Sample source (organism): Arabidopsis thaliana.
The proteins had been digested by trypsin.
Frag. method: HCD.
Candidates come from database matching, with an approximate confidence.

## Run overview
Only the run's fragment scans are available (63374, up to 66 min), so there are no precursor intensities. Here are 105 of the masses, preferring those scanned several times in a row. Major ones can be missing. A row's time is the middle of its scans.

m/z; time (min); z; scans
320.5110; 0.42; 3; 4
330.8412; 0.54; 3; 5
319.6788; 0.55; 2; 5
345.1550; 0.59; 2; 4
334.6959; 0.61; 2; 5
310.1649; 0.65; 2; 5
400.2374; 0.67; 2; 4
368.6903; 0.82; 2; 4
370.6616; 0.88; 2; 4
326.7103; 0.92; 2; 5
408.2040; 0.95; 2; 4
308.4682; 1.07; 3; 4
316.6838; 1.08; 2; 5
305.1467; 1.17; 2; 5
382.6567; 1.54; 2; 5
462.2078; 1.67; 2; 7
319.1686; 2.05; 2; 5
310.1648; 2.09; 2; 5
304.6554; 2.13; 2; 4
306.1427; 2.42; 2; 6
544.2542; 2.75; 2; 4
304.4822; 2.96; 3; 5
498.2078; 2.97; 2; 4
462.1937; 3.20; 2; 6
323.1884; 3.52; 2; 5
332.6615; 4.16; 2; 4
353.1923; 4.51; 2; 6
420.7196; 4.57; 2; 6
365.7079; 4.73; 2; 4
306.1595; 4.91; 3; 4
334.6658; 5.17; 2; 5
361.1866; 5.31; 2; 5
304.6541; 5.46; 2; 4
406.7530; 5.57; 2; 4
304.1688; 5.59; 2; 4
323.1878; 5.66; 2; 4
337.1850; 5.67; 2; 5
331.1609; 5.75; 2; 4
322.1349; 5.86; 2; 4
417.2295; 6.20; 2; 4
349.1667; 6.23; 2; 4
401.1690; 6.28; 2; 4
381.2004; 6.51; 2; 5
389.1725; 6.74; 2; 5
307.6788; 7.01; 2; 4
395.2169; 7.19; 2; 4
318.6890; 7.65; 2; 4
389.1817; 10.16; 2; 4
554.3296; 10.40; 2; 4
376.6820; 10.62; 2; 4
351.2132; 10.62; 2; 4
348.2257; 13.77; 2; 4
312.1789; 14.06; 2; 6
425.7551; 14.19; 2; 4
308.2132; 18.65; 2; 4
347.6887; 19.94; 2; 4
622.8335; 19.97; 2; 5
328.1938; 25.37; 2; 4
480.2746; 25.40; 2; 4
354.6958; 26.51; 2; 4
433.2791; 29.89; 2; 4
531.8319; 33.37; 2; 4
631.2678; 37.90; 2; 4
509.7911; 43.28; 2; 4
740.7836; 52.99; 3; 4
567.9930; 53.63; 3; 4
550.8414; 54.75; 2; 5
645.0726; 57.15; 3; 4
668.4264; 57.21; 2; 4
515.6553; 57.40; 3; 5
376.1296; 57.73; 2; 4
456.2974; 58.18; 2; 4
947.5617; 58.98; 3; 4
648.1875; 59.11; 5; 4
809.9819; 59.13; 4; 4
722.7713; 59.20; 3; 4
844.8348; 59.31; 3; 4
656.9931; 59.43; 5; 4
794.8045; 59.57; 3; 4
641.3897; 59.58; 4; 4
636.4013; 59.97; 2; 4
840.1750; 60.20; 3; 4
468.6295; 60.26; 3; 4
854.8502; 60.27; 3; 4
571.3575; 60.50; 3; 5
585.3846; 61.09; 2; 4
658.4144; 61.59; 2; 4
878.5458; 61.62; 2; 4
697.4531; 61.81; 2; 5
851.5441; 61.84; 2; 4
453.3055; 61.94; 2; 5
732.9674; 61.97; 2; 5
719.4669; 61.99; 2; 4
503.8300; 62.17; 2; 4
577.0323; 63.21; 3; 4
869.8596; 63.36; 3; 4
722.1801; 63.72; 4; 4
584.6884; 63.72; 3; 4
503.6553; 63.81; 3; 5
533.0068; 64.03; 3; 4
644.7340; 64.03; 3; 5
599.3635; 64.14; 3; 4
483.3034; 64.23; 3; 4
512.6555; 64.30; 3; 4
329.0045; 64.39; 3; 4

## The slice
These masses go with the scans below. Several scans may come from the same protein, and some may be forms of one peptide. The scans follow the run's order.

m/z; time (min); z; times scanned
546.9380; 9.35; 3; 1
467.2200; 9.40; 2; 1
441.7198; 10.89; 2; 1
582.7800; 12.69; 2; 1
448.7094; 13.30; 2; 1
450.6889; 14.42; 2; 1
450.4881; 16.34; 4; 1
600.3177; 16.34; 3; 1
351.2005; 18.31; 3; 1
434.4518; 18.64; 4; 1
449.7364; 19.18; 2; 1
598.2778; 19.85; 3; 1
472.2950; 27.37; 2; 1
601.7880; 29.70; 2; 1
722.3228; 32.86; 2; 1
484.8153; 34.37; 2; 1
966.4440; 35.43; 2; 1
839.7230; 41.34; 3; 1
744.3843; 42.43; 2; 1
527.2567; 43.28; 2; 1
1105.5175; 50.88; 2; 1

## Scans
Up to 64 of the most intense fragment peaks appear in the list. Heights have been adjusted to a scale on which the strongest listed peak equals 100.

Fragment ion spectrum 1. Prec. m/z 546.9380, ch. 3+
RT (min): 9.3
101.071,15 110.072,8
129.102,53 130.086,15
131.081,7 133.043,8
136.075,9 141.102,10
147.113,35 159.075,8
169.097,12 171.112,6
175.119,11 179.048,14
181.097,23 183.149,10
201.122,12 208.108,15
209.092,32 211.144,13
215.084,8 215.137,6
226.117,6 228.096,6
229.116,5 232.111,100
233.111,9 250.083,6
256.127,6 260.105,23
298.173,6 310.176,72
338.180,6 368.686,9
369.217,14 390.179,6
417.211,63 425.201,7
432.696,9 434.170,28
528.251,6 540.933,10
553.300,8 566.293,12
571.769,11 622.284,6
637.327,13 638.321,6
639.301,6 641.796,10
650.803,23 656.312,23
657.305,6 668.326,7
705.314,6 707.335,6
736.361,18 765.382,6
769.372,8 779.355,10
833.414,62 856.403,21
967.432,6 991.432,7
Candidates:
  QPIGTSAQSTDKDYK [very strong]
Assigned peaks:
- y2+, 310.18
- y1-H2O+, 129.10
- y1+, 147.11
- b2-NH3+, 209.09
- b13-H2O++, 656.31
- y12++, 650.80
- y7+, 856.40
- y1-NH3+, 130.09
- a1+, 101.07
- b2-H2O+, 208.11
- b7-H2O+, 637.33
- b6-H2O+, 566.29
- y10++, 571.77
- y12-H2O++, 641.80
- prec-H2O+++, 540.93
- immonium Y, 136.08
- y4+, 553.30
- y6+, 769.37
- y3+, 425.20
- y5+, 668.33
- y9++, 528.25
- y11++, 622.28
- b8-H2O+, 765.38
- y8-NH3+, 967.43
- b2+, 226.12
- b7-NH3+, 638.32

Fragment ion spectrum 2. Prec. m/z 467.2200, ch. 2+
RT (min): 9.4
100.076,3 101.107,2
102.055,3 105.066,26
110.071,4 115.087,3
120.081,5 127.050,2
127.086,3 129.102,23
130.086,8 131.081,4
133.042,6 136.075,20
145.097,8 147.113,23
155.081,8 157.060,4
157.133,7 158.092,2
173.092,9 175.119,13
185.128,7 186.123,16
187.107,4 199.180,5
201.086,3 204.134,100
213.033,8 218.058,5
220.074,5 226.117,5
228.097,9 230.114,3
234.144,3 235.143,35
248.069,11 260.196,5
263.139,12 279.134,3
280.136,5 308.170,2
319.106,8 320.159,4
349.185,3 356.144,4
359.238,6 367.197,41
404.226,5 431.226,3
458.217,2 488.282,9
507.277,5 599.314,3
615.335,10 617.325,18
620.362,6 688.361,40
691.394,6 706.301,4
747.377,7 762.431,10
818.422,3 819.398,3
Candidates:
  C(+57.02)GTPEELK [strong]
Assigned peaks:
- y1+, 147.11
- y1-H2O+, 129.10
- y5+, 615.34
- y1-NH3+, 130.09
- b3+, 319.11
- a1+, 133.04
- y2+, 260.20
- b2+, 218.06
- immonium E, 102.06
- prec-H2O++, 458.22
- immonium K, 101.11
- y5++, 308.17

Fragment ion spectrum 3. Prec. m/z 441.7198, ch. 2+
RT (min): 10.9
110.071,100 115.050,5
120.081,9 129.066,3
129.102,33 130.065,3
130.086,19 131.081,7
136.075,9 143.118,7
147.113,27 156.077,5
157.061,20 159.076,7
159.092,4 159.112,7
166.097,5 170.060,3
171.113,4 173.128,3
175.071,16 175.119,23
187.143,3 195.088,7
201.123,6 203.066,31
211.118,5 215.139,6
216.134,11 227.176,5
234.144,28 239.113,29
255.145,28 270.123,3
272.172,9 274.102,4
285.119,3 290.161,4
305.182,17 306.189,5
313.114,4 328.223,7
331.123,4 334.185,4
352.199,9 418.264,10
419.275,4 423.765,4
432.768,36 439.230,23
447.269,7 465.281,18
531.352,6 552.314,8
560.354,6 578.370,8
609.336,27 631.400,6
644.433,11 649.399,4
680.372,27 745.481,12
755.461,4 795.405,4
Candidates:
  SDAGITYR [very strong]
Assigned peaks:
- b2+, 203.07
- y5+, 609.34
- y6+, 680.37
- y1+, 175.12
- y3+, 439.23
- a2+, 175.07
- immonium Y, 136.08
- y4+, 552.31
- b3+, 274.10
- b4+, 331.12
- y7+, 795.41
- b4-H2O+, 313.11
Looks chimeric with: HTIIIASK/2 at m/z 441.77, with y1+ 147.11, y2+ 234.14, b2+ 239.11, y3+ 305.18, b3+ 352.20, y4+ 418.26, b4+ 465.28, y5+ 531.35, y6+ 644.43, b6+ 649.40, y7+ 745.48

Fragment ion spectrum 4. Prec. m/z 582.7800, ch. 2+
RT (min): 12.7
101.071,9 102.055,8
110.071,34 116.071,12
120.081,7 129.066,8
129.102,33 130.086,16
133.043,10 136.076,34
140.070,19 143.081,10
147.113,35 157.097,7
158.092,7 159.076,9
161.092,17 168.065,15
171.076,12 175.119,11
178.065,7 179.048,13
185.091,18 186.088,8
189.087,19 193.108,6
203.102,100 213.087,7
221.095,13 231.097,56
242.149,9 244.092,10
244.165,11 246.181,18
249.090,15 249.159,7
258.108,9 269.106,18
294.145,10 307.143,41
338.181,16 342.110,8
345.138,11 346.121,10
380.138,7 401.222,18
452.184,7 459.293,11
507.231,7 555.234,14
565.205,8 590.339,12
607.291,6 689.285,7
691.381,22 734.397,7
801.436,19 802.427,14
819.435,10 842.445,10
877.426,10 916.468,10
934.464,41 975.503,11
Candidates:
  TEDQTMNVVK [very strong]
Assigned peaks:
- a2+, 203.10
- b2+, 231.10
- y8+, 934.46
- y1+, 147.11
- y1-H2O+, 129.10
- y6+, 691.38
- y7-H2O+, 801.44
- y2+, 246.18
- y7-H2O++, 401.22
- y1-NH3+, 130.09
- y5+, 590.34
- y4+, 459.29
- int DQT, 345.14
- b3+, 346.12
- y7+, 819.44
- y8-H2O+, 916.47
- immonium Q, 101.07
- immonium E, 102.06
- b2-H2O+, 213.09

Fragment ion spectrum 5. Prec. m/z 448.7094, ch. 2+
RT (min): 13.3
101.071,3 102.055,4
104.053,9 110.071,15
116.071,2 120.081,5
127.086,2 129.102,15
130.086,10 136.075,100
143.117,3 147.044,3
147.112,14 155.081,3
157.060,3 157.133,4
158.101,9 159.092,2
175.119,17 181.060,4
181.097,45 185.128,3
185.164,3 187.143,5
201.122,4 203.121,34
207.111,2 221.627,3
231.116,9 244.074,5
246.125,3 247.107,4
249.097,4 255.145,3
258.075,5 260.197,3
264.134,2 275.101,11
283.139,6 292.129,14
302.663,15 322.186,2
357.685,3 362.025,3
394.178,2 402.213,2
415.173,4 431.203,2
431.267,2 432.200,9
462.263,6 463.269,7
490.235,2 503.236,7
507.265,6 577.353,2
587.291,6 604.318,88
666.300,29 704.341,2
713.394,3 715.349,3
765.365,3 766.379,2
Candidates:
  MVYAPC(+57.02)R [strong]
Assigned peaks:
- immonium Y, 136.08
- a2+, 203.12
- y5+, 666.30
- y1+, 175.12
- y3+, 432.20
- immonium M, 104.05
- b2+, 231.12
- y4+, 503.24
- y3-NH3+, 415.17
- y6+, 765.37
- b3+, 394.18

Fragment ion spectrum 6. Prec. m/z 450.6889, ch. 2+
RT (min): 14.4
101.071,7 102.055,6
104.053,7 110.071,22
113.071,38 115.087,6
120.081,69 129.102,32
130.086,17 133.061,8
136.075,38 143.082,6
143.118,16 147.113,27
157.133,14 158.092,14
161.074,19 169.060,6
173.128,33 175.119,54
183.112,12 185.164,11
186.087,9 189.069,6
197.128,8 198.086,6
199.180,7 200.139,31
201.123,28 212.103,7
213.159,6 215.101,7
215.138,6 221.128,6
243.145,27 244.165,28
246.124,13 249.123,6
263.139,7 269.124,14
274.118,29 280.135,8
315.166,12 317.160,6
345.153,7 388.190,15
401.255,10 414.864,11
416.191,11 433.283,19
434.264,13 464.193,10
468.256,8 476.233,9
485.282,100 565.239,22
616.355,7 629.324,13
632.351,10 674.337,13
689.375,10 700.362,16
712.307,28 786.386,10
Candidates:
  GMFTC(+57.02)ER [strong]
Assigned peaks:
- immonium F, 120.08
- y1+, 175.12
- y4-H2O++, 274.12
- y5+, 712.31
- y4+, 565.24
- a2+, 161.07
- y1-NH3+, 158.09
- y3+, 464.19
- immonium M, 104.05
- b2+, 189.07
- immonium E, 102.06

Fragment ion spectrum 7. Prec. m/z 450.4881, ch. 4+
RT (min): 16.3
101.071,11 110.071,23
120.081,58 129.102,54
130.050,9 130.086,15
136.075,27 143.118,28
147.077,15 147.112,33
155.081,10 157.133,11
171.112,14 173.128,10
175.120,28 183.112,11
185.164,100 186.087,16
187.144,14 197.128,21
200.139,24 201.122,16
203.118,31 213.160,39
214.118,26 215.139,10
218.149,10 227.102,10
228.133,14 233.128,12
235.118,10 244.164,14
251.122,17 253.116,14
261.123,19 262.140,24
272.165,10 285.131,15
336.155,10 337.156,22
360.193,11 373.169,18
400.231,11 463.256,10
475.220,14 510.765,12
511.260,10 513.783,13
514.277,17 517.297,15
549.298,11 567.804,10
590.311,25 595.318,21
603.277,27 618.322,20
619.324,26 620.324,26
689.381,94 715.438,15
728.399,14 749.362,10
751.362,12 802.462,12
Candidates:
  PYVDQVATTTKPHVDK [very strong]
Assigned peaks:
- y1-H2O+, 129.10
- y1+, 147.11
- b5+, 603.28
- immonium Y, 136.08
- y11-NH3++, 590.31
- y2+, 262.14
- immonium H, 110.07
- y5+, 595.32
- b2+, 261.12
- y1-NH3+, 130.09
- b4+, 475.22
- y9++, 513.78
- a2+, 233.13
- b3+, 360.19
- immonium Q, 101.07
- y10++, 549.30
- y8++, 463.26

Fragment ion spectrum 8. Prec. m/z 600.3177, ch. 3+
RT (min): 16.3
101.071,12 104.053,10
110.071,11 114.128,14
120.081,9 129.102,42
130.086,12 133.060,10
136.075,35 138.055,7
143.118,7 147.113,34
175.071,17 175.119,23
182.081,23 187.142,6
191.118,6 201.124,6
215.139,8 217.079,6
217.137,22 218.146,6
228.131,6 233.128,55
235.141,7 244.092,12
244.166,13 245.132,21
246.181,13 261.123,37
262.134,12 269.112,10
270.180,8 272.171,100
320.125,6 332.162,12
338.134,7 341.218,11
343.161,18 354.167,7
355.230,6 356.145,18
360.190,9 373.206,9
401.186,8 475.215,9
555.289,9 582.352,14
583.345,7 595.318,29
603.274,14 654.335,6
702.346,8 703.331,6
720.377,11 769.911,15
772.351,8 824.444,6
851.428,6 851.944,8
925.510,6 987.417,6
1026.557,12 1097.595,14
Same neutral mass as scan 7, at another charge and at about the same time. Recurring here: scan 7's b2+, b3+, b4+, b5+, y1+ and y5+.
Candidates:
  PYVDQVATTTKPHVDK [very strong]
Assigned peaks:
- a2+, 233.13
- y1-H2O+, 129.10
- b2+, 261.12
- immonium Y, 136.08
- y1+, 147.11
- y5+, 595.32
- int VDQ, 343.16
- y14++, 769.91
- b5+, 603.27
- y10+, 1097.60
- y9+, 1026.56
- y1-NH3+, 130.09
- immonium Q, 101.07
- y13++, 720.38
- immonium H, 110.07
- int VATT, 373.21
- b4+, 475.22
- b3+, 360.19
- b6+, 702.35
- y8+, 925.51

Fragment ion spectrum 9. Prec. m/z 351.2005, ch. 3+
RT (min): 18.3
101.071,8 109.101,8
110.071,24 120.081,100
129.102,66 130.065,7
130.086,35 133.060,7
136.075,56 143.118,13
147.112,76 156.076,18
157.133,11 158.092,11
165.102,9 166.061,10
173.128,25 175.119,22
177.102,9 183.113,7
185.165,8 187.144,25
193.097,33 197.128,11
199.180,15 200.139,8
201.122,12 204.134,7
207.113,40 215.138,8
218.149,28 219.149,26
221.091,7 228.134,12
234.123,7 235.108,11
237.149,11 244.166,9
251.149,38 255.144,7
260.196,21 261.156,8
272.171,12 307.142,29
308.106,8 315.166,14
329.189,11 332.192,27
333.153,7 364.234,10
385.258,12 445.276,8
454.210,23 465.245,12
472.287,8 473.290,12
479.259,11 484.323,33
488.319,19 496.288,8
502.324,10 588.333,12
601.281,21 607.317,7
Candidates:
  IHLDQLNAK [very strong]
Assigned peaks:
- y1+, 147.11
- y1-H2O+, 129.10
- b2+, 251.15
- y1-NH3+, 130.09
- y2+, 218.15
- y3+, 332.19
- immonium H, 110.07
- y3-NH3+, 315.17
- y2-NH3+, 201.12
- b4+, 479.26
- b3+, 364.23
- immonium Q, 101.07
- y4+, 445.28
- y2-H2O+, 200.14
- b5+, 607.32

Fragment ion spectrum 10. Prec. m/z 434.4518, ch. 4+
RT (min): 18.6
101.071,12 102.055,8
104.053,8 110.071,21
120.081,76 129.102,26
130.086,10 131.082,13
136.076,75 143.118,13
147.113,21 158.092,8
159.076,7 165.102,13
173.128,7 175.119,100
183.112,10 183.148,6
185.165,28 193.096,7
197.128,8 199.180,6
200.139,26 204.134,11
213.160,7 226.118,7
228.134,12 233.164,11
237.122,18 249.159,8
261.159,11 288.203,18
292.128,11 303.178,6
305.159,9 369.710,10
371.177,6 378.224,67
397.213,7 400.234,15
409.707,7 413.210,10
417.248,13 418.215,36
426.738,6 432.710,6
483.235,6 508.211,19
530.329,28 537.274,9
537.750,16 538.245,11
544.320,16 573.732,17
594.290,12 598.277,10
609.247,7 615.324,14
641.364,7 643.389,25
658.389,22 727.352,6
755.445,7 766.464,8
Candidates:
  FQTYTETHWEAHGK [strong]
Assigned peaks:
- immonium F, 120.08
- immonium Y, 136.08
- y1-H2O+, 129.10
- y1+, 147.11
- immonium H, 110.07
- immonium Q, 101.07
- y2+, 204.13
- y1-NH3+, 130.09
- y10++, 598.28
- immonium E, 102.06
- y6+, 727.35
- y8++, 483.24
- y7++, 432.71

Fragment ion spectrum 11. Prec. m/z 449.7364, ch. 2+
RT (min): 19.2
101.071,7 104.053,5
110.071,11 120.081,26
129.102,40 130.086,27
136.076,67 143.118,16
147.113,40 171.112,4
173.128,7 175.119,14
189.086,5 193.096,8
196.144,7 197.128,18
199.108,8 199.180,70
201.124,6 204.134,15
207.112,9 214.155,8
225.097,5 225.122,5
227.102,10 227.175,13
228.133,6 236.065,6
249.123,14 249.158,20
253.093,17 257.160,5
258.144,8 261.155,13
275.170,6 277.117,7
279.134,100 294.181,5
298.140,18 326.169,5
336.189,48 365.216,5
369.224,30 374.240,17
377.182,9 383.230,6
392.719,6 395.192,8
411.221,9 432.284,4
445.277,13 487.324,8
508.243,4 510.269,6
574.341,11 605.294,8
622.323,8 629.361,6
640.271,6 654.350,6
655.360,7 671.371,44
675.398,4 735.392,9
Candidates:
  YLQEAFK [very strong]
Assigned peaks:
- immonium Y, 136.08
- y1+, 147.11
- y1-H2O+, 129.10
- y1-NH3+, 130.09
- immonium F, 120.08
- a2+, 249.16
- y6+, 735.39
- b5+, 605.29
- y5+, 622.32
- immonium Q, 101.07
- y3+, 365.22
- y2+, 294.18

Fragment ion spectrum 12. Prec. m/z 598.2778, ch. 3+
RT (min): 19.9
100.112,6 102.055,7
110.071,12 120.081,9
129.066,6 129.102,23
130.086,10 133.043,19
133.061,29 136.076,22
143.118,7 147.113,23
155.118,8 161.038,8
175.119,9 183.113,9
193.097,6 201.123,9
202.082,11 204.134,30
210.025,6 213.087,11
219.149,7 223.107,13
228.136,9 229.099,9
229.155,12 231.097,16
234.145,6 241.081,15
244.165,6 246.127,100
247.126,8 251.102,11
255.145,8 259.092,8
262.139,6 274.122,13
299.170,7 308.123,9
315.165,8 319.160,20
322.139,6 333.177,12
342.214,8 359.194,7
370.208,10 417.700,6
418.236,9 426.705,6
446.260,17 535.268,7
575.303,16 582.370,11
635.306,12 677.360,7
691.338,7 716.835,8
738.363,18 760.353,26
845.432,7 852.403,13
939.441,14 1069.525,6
Candidates:
  C(+57.02)ISYAESHDQALVGDK [very strong]
Assigned peaks:
- a2+, 246.13
- y14++, 760.35
- y1-H2O+, 129.10
- y1+, 147.11
- immonium Y, 136.08
- y3+, 319.16
- a1+, 133.04
- b2+, 274.12
- immonium H, 110.07
- y12++, 635.31
- y1-NH3+, 130.09
- y13++, 716.84
- y10++, 535.27
- y8+, 845.43
- immonium E, 102.06
- int SYA, 322.14
- y2+, 262.14
- y10+, 1069.53

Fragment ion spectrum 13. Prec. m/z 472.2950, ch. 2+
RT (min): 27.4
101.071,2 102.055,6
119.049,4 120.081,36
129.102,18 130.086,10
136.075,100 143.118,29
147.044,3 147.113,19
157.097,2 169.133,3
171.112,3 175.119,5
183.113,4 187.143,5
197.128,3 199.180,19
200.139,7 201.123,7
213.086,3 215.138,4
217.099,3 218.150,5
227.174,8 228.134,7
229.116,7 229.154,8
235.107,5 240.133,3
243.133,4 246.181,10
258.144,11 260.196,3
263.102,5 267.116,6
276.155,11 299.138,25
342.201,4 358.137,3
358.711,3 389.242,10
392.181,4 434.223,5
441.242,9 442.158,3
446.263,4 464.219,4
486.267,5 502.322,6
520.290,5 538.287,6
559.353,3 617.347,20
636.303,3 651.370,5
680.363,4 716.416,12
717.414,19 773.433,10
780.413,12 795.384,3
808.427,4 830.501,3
Candidates:
  IIASIGLEK [strong]
Assigned peaks:
- y7+, 717.41
- a2+, 199.18
- y1+, 147.11
- y1-H2O+, 129.10
- y2-H2O+, 258.14
- y2+, 276.16
- y3+, 389.24
- y1-NH3+, 130.09
- b2+, 227.17
- immonium E, 102.06
- y4+, 446.26
- y5+, 559.35
- y8+, 830.50

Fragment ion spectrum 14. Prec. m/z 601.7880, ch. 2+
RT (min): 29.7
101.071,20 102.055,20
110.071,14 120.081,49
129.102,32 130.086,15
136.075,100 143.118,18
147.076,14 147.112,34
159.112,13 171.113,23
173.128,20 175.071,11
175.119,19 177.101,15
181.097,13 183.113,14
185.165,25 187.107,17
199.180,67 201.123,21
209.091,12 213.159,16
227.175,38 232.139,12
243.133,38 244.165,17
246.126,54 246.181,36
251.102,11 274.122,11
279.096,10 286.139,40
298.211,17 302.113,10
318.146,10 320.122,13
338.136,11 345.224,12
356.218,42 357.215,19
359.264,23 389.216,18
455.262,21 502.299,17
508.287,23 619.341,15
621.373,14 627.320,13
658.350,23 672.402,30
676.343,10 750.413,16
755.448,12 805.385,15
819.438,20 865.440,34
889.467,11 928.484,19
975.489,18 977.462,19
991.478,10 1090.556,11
Candidates:
  SSYDELYIGR [very strong]
Assigned peaks:
- immonium Y, 136.08
- y7+, 865.44
- y4+, 508.29
- immonium E, 102.06
- y1+, 175.12
- y6+, 750.41
- y5+, 621.37
- a2+, 147.08
- b3-H2O+, 320.12
- y2+, 232.14
- y3+, 345.22
- b2+, 175.07
- b3+, 338.14

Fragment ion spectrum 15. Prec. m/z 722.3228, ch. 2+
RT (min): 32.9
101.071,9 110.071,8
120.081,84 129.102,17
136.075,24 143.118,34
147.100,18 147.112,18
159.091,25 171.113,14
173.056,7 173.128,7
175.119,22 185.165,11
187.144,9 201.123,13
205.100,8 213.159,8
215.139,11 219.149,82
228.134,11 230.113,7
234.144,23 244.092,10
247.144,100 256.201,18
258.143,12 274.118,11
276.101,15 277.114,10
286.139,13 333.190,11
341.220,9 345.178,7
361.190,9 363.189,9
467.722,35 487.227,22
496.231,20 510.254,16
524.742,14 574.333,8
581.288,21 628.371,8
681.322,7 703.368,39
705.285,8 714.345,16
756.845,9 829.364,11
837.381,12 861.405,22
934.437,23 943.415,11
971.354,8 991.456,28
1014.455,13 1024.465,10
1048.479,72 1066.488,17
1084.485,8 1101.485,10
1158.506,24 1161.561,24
Candidates:
  DGLGSANDGFFESK [very strong]
Assigned peaks:
- immonium F, 120.08
- y11+, 1158.51
- y2+, 234.14
- y1+, 147.11
- y1-H2O+, 129.10
- y6+, 714.35
- y4+, 510.25
- y9+, 1014.46
- b3+, 286.14
- a3+, 258.14
- int GLG, 228.13
- y8+, 943.42
- y10+, 1101.49
- y3+, 363.19
- b2+, 173.06
- y3-H2O+, 345.18

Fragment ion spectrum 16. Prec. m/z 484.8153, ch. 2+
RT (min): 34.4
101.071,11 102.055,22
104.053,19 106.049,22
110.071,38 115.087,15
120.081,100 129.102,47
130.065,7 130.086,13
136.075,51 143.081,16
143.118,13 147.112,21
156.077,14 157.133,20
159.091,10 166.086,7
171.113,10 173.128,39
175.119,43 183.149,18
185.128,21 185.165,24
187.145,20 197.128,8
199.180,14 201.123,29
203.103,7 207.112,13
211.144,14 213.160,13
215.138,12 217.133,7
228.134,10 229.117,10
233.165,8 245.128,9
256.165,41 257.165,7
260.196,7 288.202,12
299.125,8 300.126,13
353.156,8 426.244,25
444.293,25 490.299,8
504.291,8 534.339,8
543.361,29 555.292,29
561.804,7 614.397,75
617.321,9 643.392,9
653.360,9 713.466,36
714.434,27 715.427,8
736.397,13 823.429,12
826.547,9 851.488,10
Candidates:
  AALVAVGIVR [very strong]
Assigned peaks:
- y6+, 614.40
- y1+, 175.12
- b3+, 256.17
- y7+, 713.47
- y5+, 543.36
- y4+, 444.29
- b2+, 143.08
- a2+, 115.09
- int AVG, 228.13
- y8+, 826.55

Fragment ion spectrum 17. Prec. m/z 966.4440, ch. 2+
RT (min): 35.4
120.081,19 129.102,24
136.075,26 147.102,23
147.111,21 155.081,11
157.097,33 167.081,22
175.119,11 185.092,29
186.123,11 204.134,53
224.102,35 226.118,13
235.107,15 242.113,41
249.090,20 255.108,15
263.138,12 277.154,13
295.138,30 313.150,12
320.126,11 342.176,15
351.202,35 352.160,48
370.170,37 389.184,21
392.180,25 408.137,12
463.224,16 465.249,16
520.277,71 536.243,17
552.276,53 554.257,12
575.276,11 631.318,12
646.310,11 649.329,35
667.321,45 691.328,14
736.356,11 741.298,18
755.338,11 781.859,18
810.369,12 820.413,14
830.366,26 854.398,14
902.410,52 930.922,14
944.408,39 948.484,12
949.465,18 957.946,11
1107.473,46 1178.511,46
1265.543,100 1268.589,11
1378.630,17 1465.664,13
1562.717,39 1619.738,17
Candidates:
  AGPSGPSLSAYNYDSNFGK [very strong]
Assigned peaks:
- y11+, 1265.54
- y5+, 552.28
- y2+, 204.13
- y17++, 902.41
- b5-H2O+, 352.16
- y10+, 1178.51
- y9+, 1107.47
- int GPS, 242.11
- y8+, 944.41
- y14+, 1562.72
- b5+, 370.17
- b8-H2O+, 649.33
- int GPS-H2O, 224.10
- y3+, 351.20
- int PS-CO, 157.10
- b4-H2O+, 295.14
- int PS, 185.09
- immonium Y, 136.08
- y7+, 830.37
- y1-H2O+, 129.10
- int PS-H2O, 167.08
- y1+, 147.11
- immonium F, 120.08
- y14++, 781.86
- y15+, 1619.74
- b7-H2O+, 536.24
- y12+, 1378.63
- y4+, 465.25
- a5+, 342.18
- int AY, 235.11
- y18++, 930.92
- b3+, 226.12
- y13+, 1465.66
- b7+, 554.26
- y15++, 810.37
- b4+, 313.15
- int GP, 155.08
- y2-H2O+, 186.12
- b9-H2O+, 736.36

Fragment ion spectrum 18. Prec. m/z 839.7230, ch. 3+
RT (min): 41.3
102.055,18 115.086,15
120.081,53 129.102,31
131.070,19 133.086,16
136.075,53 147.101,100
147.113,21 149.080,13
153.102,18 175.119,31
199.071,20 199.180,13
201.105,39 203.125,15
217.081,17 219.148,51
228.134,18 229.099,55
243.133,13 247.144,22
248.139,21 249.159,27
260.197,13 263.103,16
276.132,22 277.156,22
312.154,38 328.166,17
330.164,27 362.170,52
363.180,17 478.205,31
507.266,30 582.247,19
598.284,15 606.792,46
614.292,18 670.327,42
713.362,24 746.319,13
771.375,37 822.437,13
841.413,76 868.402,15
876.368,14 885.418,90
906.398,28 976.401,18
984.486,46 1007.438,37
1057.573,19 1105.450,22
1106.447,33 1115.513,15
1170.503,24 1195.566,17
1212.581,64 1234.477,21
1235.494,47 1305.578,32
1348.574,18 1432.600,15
Candidates:
  IYEAHVGMSSTEPMVNTYANFR [very strong]
Assigned peaks:
- y7+, 885.42
- y10+, 1212.58
- immonium F, 120.08
- immonium Y, 136.08
- y8+, 984.49
- y10++, 606.79
- y5+, 670.33
- y6+, 771.38
- b12+, 1305.58
- y1+, 175.12
- y4+, 507.27
- a2+, 249.16
- b6+, 713.36
- b2+, 277.16
- b5+, 614.29
- immonium E, 102.06
- int PMV, 328.17
- y10-NH3+, 1195.57
- y10-NH3++, 598.28
- y9+, 1115.51
- y7-NH3+, 868.40

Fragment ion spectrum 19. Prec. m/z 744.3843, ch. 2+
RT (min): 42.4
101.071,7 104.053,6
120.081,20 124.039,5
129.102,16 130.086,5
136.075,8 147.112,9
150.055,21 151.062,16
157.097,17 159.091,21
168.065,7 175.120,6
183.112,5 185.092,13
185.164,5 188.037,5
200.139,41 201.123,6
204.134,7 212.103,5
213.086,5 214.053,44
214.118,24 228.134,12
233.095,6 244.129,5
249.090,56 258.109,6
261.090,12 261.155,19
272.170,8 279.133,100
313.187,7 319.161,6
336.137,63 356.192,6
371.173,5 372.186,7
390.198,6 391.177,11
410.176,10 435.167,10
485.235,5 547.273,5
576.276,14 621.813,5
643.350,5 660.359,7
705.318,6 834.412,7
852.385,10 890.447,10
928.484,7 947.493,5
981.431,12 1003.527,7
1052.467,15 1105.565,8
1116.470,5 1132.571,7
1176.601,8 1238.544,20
Candidates:
  NIQELTELDIDGK [very strong]
Assigned peaks:
- a2+, 200.14
- y1-H2O+, 129.10
- b2+, 228.13
- y8+, 890.45
- y1+, 147.11
- immonium Q, 101.07
- y6+, 660.36
- y9+, 1003.53
- y2+, 204.13
- y10+, 1132.57
- y3+, 319.16
- b3+, 356.19
- y1-NH3+, 130.09
- y11-H2O++, 621.81
- y5+, 547.27
- b4+, 485.24
Looks chimeric with: TM(+15.99)WAEFEWENK/2 at m/z 743.82, with b2+ 249.09, y2+ 261.16, y3+ 390.20, b3+ 435.17, y4+ 576.28, y5+ 705.32, y6+ 852.39, y7+ 981.43, y8+ 1052.47, y9+ 1238.54

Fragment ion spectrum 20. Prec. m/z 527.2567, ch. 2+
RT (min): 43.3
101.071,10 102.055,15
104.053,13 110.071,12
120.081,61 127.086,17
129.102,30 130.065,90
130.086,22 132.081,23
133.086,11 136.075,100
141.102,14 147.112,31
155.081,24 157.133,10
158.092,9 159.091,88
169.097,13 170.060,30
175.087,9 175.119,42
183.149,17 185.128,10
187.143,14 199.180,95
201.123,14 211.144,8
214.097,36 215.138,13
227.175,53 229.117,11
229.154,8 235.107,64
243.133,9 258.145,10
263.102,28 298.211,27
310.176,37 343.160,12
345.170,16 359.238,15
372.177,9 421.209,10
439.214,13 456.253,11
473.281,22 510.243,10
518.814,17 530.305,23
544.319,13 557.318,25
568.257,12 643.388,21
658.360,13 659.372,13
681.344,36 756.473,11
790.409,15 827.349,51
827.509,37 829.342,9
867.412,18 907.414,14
Candidates:
  WWLEEYK [very strong]
Assigned peaks:
- immonium Y, 136.08
- immonium W, 159.09
- y2+, 310.18
- y5+, 681.34
- y1+, 147.11
- y1-H2O+, 129.10
- y1-NH3+, 130.09
- y6+, 867.41
- a2+, 345.17
- immonium E, 102.06
- b6+, 907.41
- y3+, 439.21
- y4+, 568.26
- y3-H2O+, 421.21
- int LEE, 372.18
Looks chimeric with: ILALLIQNR/2 at m/z 527.34, with y1+ 175.12, b2+ 227.18, b3+ 298.21, y4+ 530.31, y5+ 643.39, y6+ 756.47, y7+ 827.51

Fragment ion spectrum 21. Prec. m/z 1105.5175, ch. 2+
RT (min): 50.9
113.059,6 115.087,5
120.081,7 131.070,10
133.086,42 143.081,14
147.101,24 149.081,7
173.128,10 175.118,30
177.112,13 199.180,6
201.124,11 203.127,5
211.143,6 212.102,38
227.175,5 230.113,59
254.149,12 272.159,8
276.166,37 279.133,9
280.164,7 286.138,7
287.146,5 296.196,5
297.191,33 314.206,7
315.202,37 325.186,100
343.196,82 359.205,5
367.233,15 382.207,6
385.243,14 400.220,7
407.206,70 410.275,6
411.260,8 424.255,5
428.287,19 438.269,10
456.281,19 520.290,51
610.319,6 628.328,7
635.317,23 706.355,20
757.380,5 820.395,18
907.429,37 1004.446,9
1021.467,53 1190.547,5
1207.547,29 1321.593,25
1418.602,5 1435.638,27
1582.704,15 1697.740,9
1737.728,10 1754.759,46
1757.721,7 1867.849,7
Candidates:
  AASLIGDFNNWNSNADIMTR [very strong]
Assigned peaks:
- b4-H2O+, 325.19
- b4+, 343.20
- y3+, 407.21
- b3+, 230.11
- y9+, 1021.47
- y4+, 520.29
- y15+, 1754.76
- b3-H2O+, 212.10
- y8+, 907.43
- y2+, 276.17
- a4+, 315.20
- y1+, 175.12
- y10+, 1207.55
- y12+, 1435.64
- y11+, 1321.59
- y5+, 635.32
- y6+, 706.36
- a5+, 428.29
- b5+, 456.28
- y7+, 820.40
- y13+, 1582.70
- b2+, 143.08
- int ASLI, 385.24
- int ASL-H2O, 254.15
- int SL, 201.12
- int SL-CO, 173.13
- b5-H2O+, 438.27
- y15-NH3+, 1737.73
- y14+, 1697.74
- y9-NH3+, 1004.45
- int ASL, 272.16
- immonium F, 120.08
- int IGD, 286.14
- y16+, 1867.85
- int SLI, 314.21
- b7+, 628.33
- int LI-CO, 199.18
- b7-H2O+, 610.32
- b8-H2O+, 757.38
- int SLI-H2O, 296.20
- a2+, 115.09
- int LI, 227.18
- y12-NH3+, 1418.60

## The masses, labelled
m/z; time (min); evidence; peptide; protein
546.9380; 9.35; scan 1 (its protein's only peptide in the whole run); QPIGTSAQSTDKDYK; PIP1.4 (rests on one peptide)
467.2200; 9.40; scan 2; C(+57.02)GTPEELK; SBE2.2
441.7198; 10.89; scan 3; SDAGITYR; SBE2.2
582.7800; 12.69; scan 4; TEDQTMNVVK; SBE2.2
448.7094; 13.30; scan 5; MVYAPC(+57.02)R; SBE2.2 (or a close relative)
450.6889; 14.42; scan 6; GMFTC(+57.02)ER; SAC9
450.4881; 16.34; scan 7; PYVDQVATTTKPHVDK; hypothetical protein (A0A7G2F590)
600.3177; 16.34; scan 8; PYVDQVATTTKPHVDK; hypothetical protein (A0A7G2F590)
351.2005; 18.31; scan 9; IHLDQLNAK; hypothetical protein (A0A7G2F590)
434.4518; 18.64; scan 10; FQTYTETHWEAHGK; hypothetical protein (A0A7G2F590)
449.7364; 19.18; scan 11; YLQEAFK; At3g04600
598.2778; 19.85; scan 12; C(+57.02)ISYAESHDQALVGDK; SBE2.2
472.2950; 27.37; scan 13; IIASIGLEK; SAC9
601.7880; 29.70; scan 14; SSYDELYIGR; SAC9
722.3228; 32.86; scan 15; DGLGSANDGFFESK; FGT1
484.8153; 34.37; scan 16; AALVAVGIVR; FGT1
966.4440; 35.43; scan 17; AGPSGPSLSAYNYDSNFGK; FGT1
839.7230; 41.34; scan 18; IYEAHVGMSSTEPMVNTYANFR; SBE2.2
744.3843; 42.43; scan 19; NIQELTELDIDGK; SAC9
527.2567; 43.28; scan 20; WWLEEYK; SBE2.2 (or a close relative)
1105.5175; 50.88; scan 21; AASLIGDFNNWNSNADIMTR; SBE2.2

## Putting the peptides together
- Scans 2, 3, 4, 5, 12, 18, 20 and 21: 8 peptides of 1,4-alpha-glucan-branching enzyme 2-2, chloroplastic/amyloplastic (SBE2.2, Q9LZS3). These scans cover residues 98-107, 175-182, 190-209, 293-314, 357-364, 438-444, 566-581 and 788-794 of its 805 residues. 2 of the peptides could also come from a close relative.
- Scans 6, 13, 14 and 19: 4 peptides of Probable phosphoinositide phosphatase SAC9 (SAC9, Q7XZU0). These scans cover residues 143-155, 842-848, 1022-1031 and 1051-1059 of its 1630 residues.
- Scans 7, 8, 9 and 10: 3 peptides of hypothetical protein (AT9943_LOCUS17204, A0A7G2F590). These scans cover residues 41-49, 217-230 and 320-335 of its 437 residues.
- Scans 15, 16 and 17: 3 peptides of Protein FORGETTER 1 (FGT1, F4IF36). These scans cover residues 937-955, 995-1004 and 1125-1138 of its 1295 residues.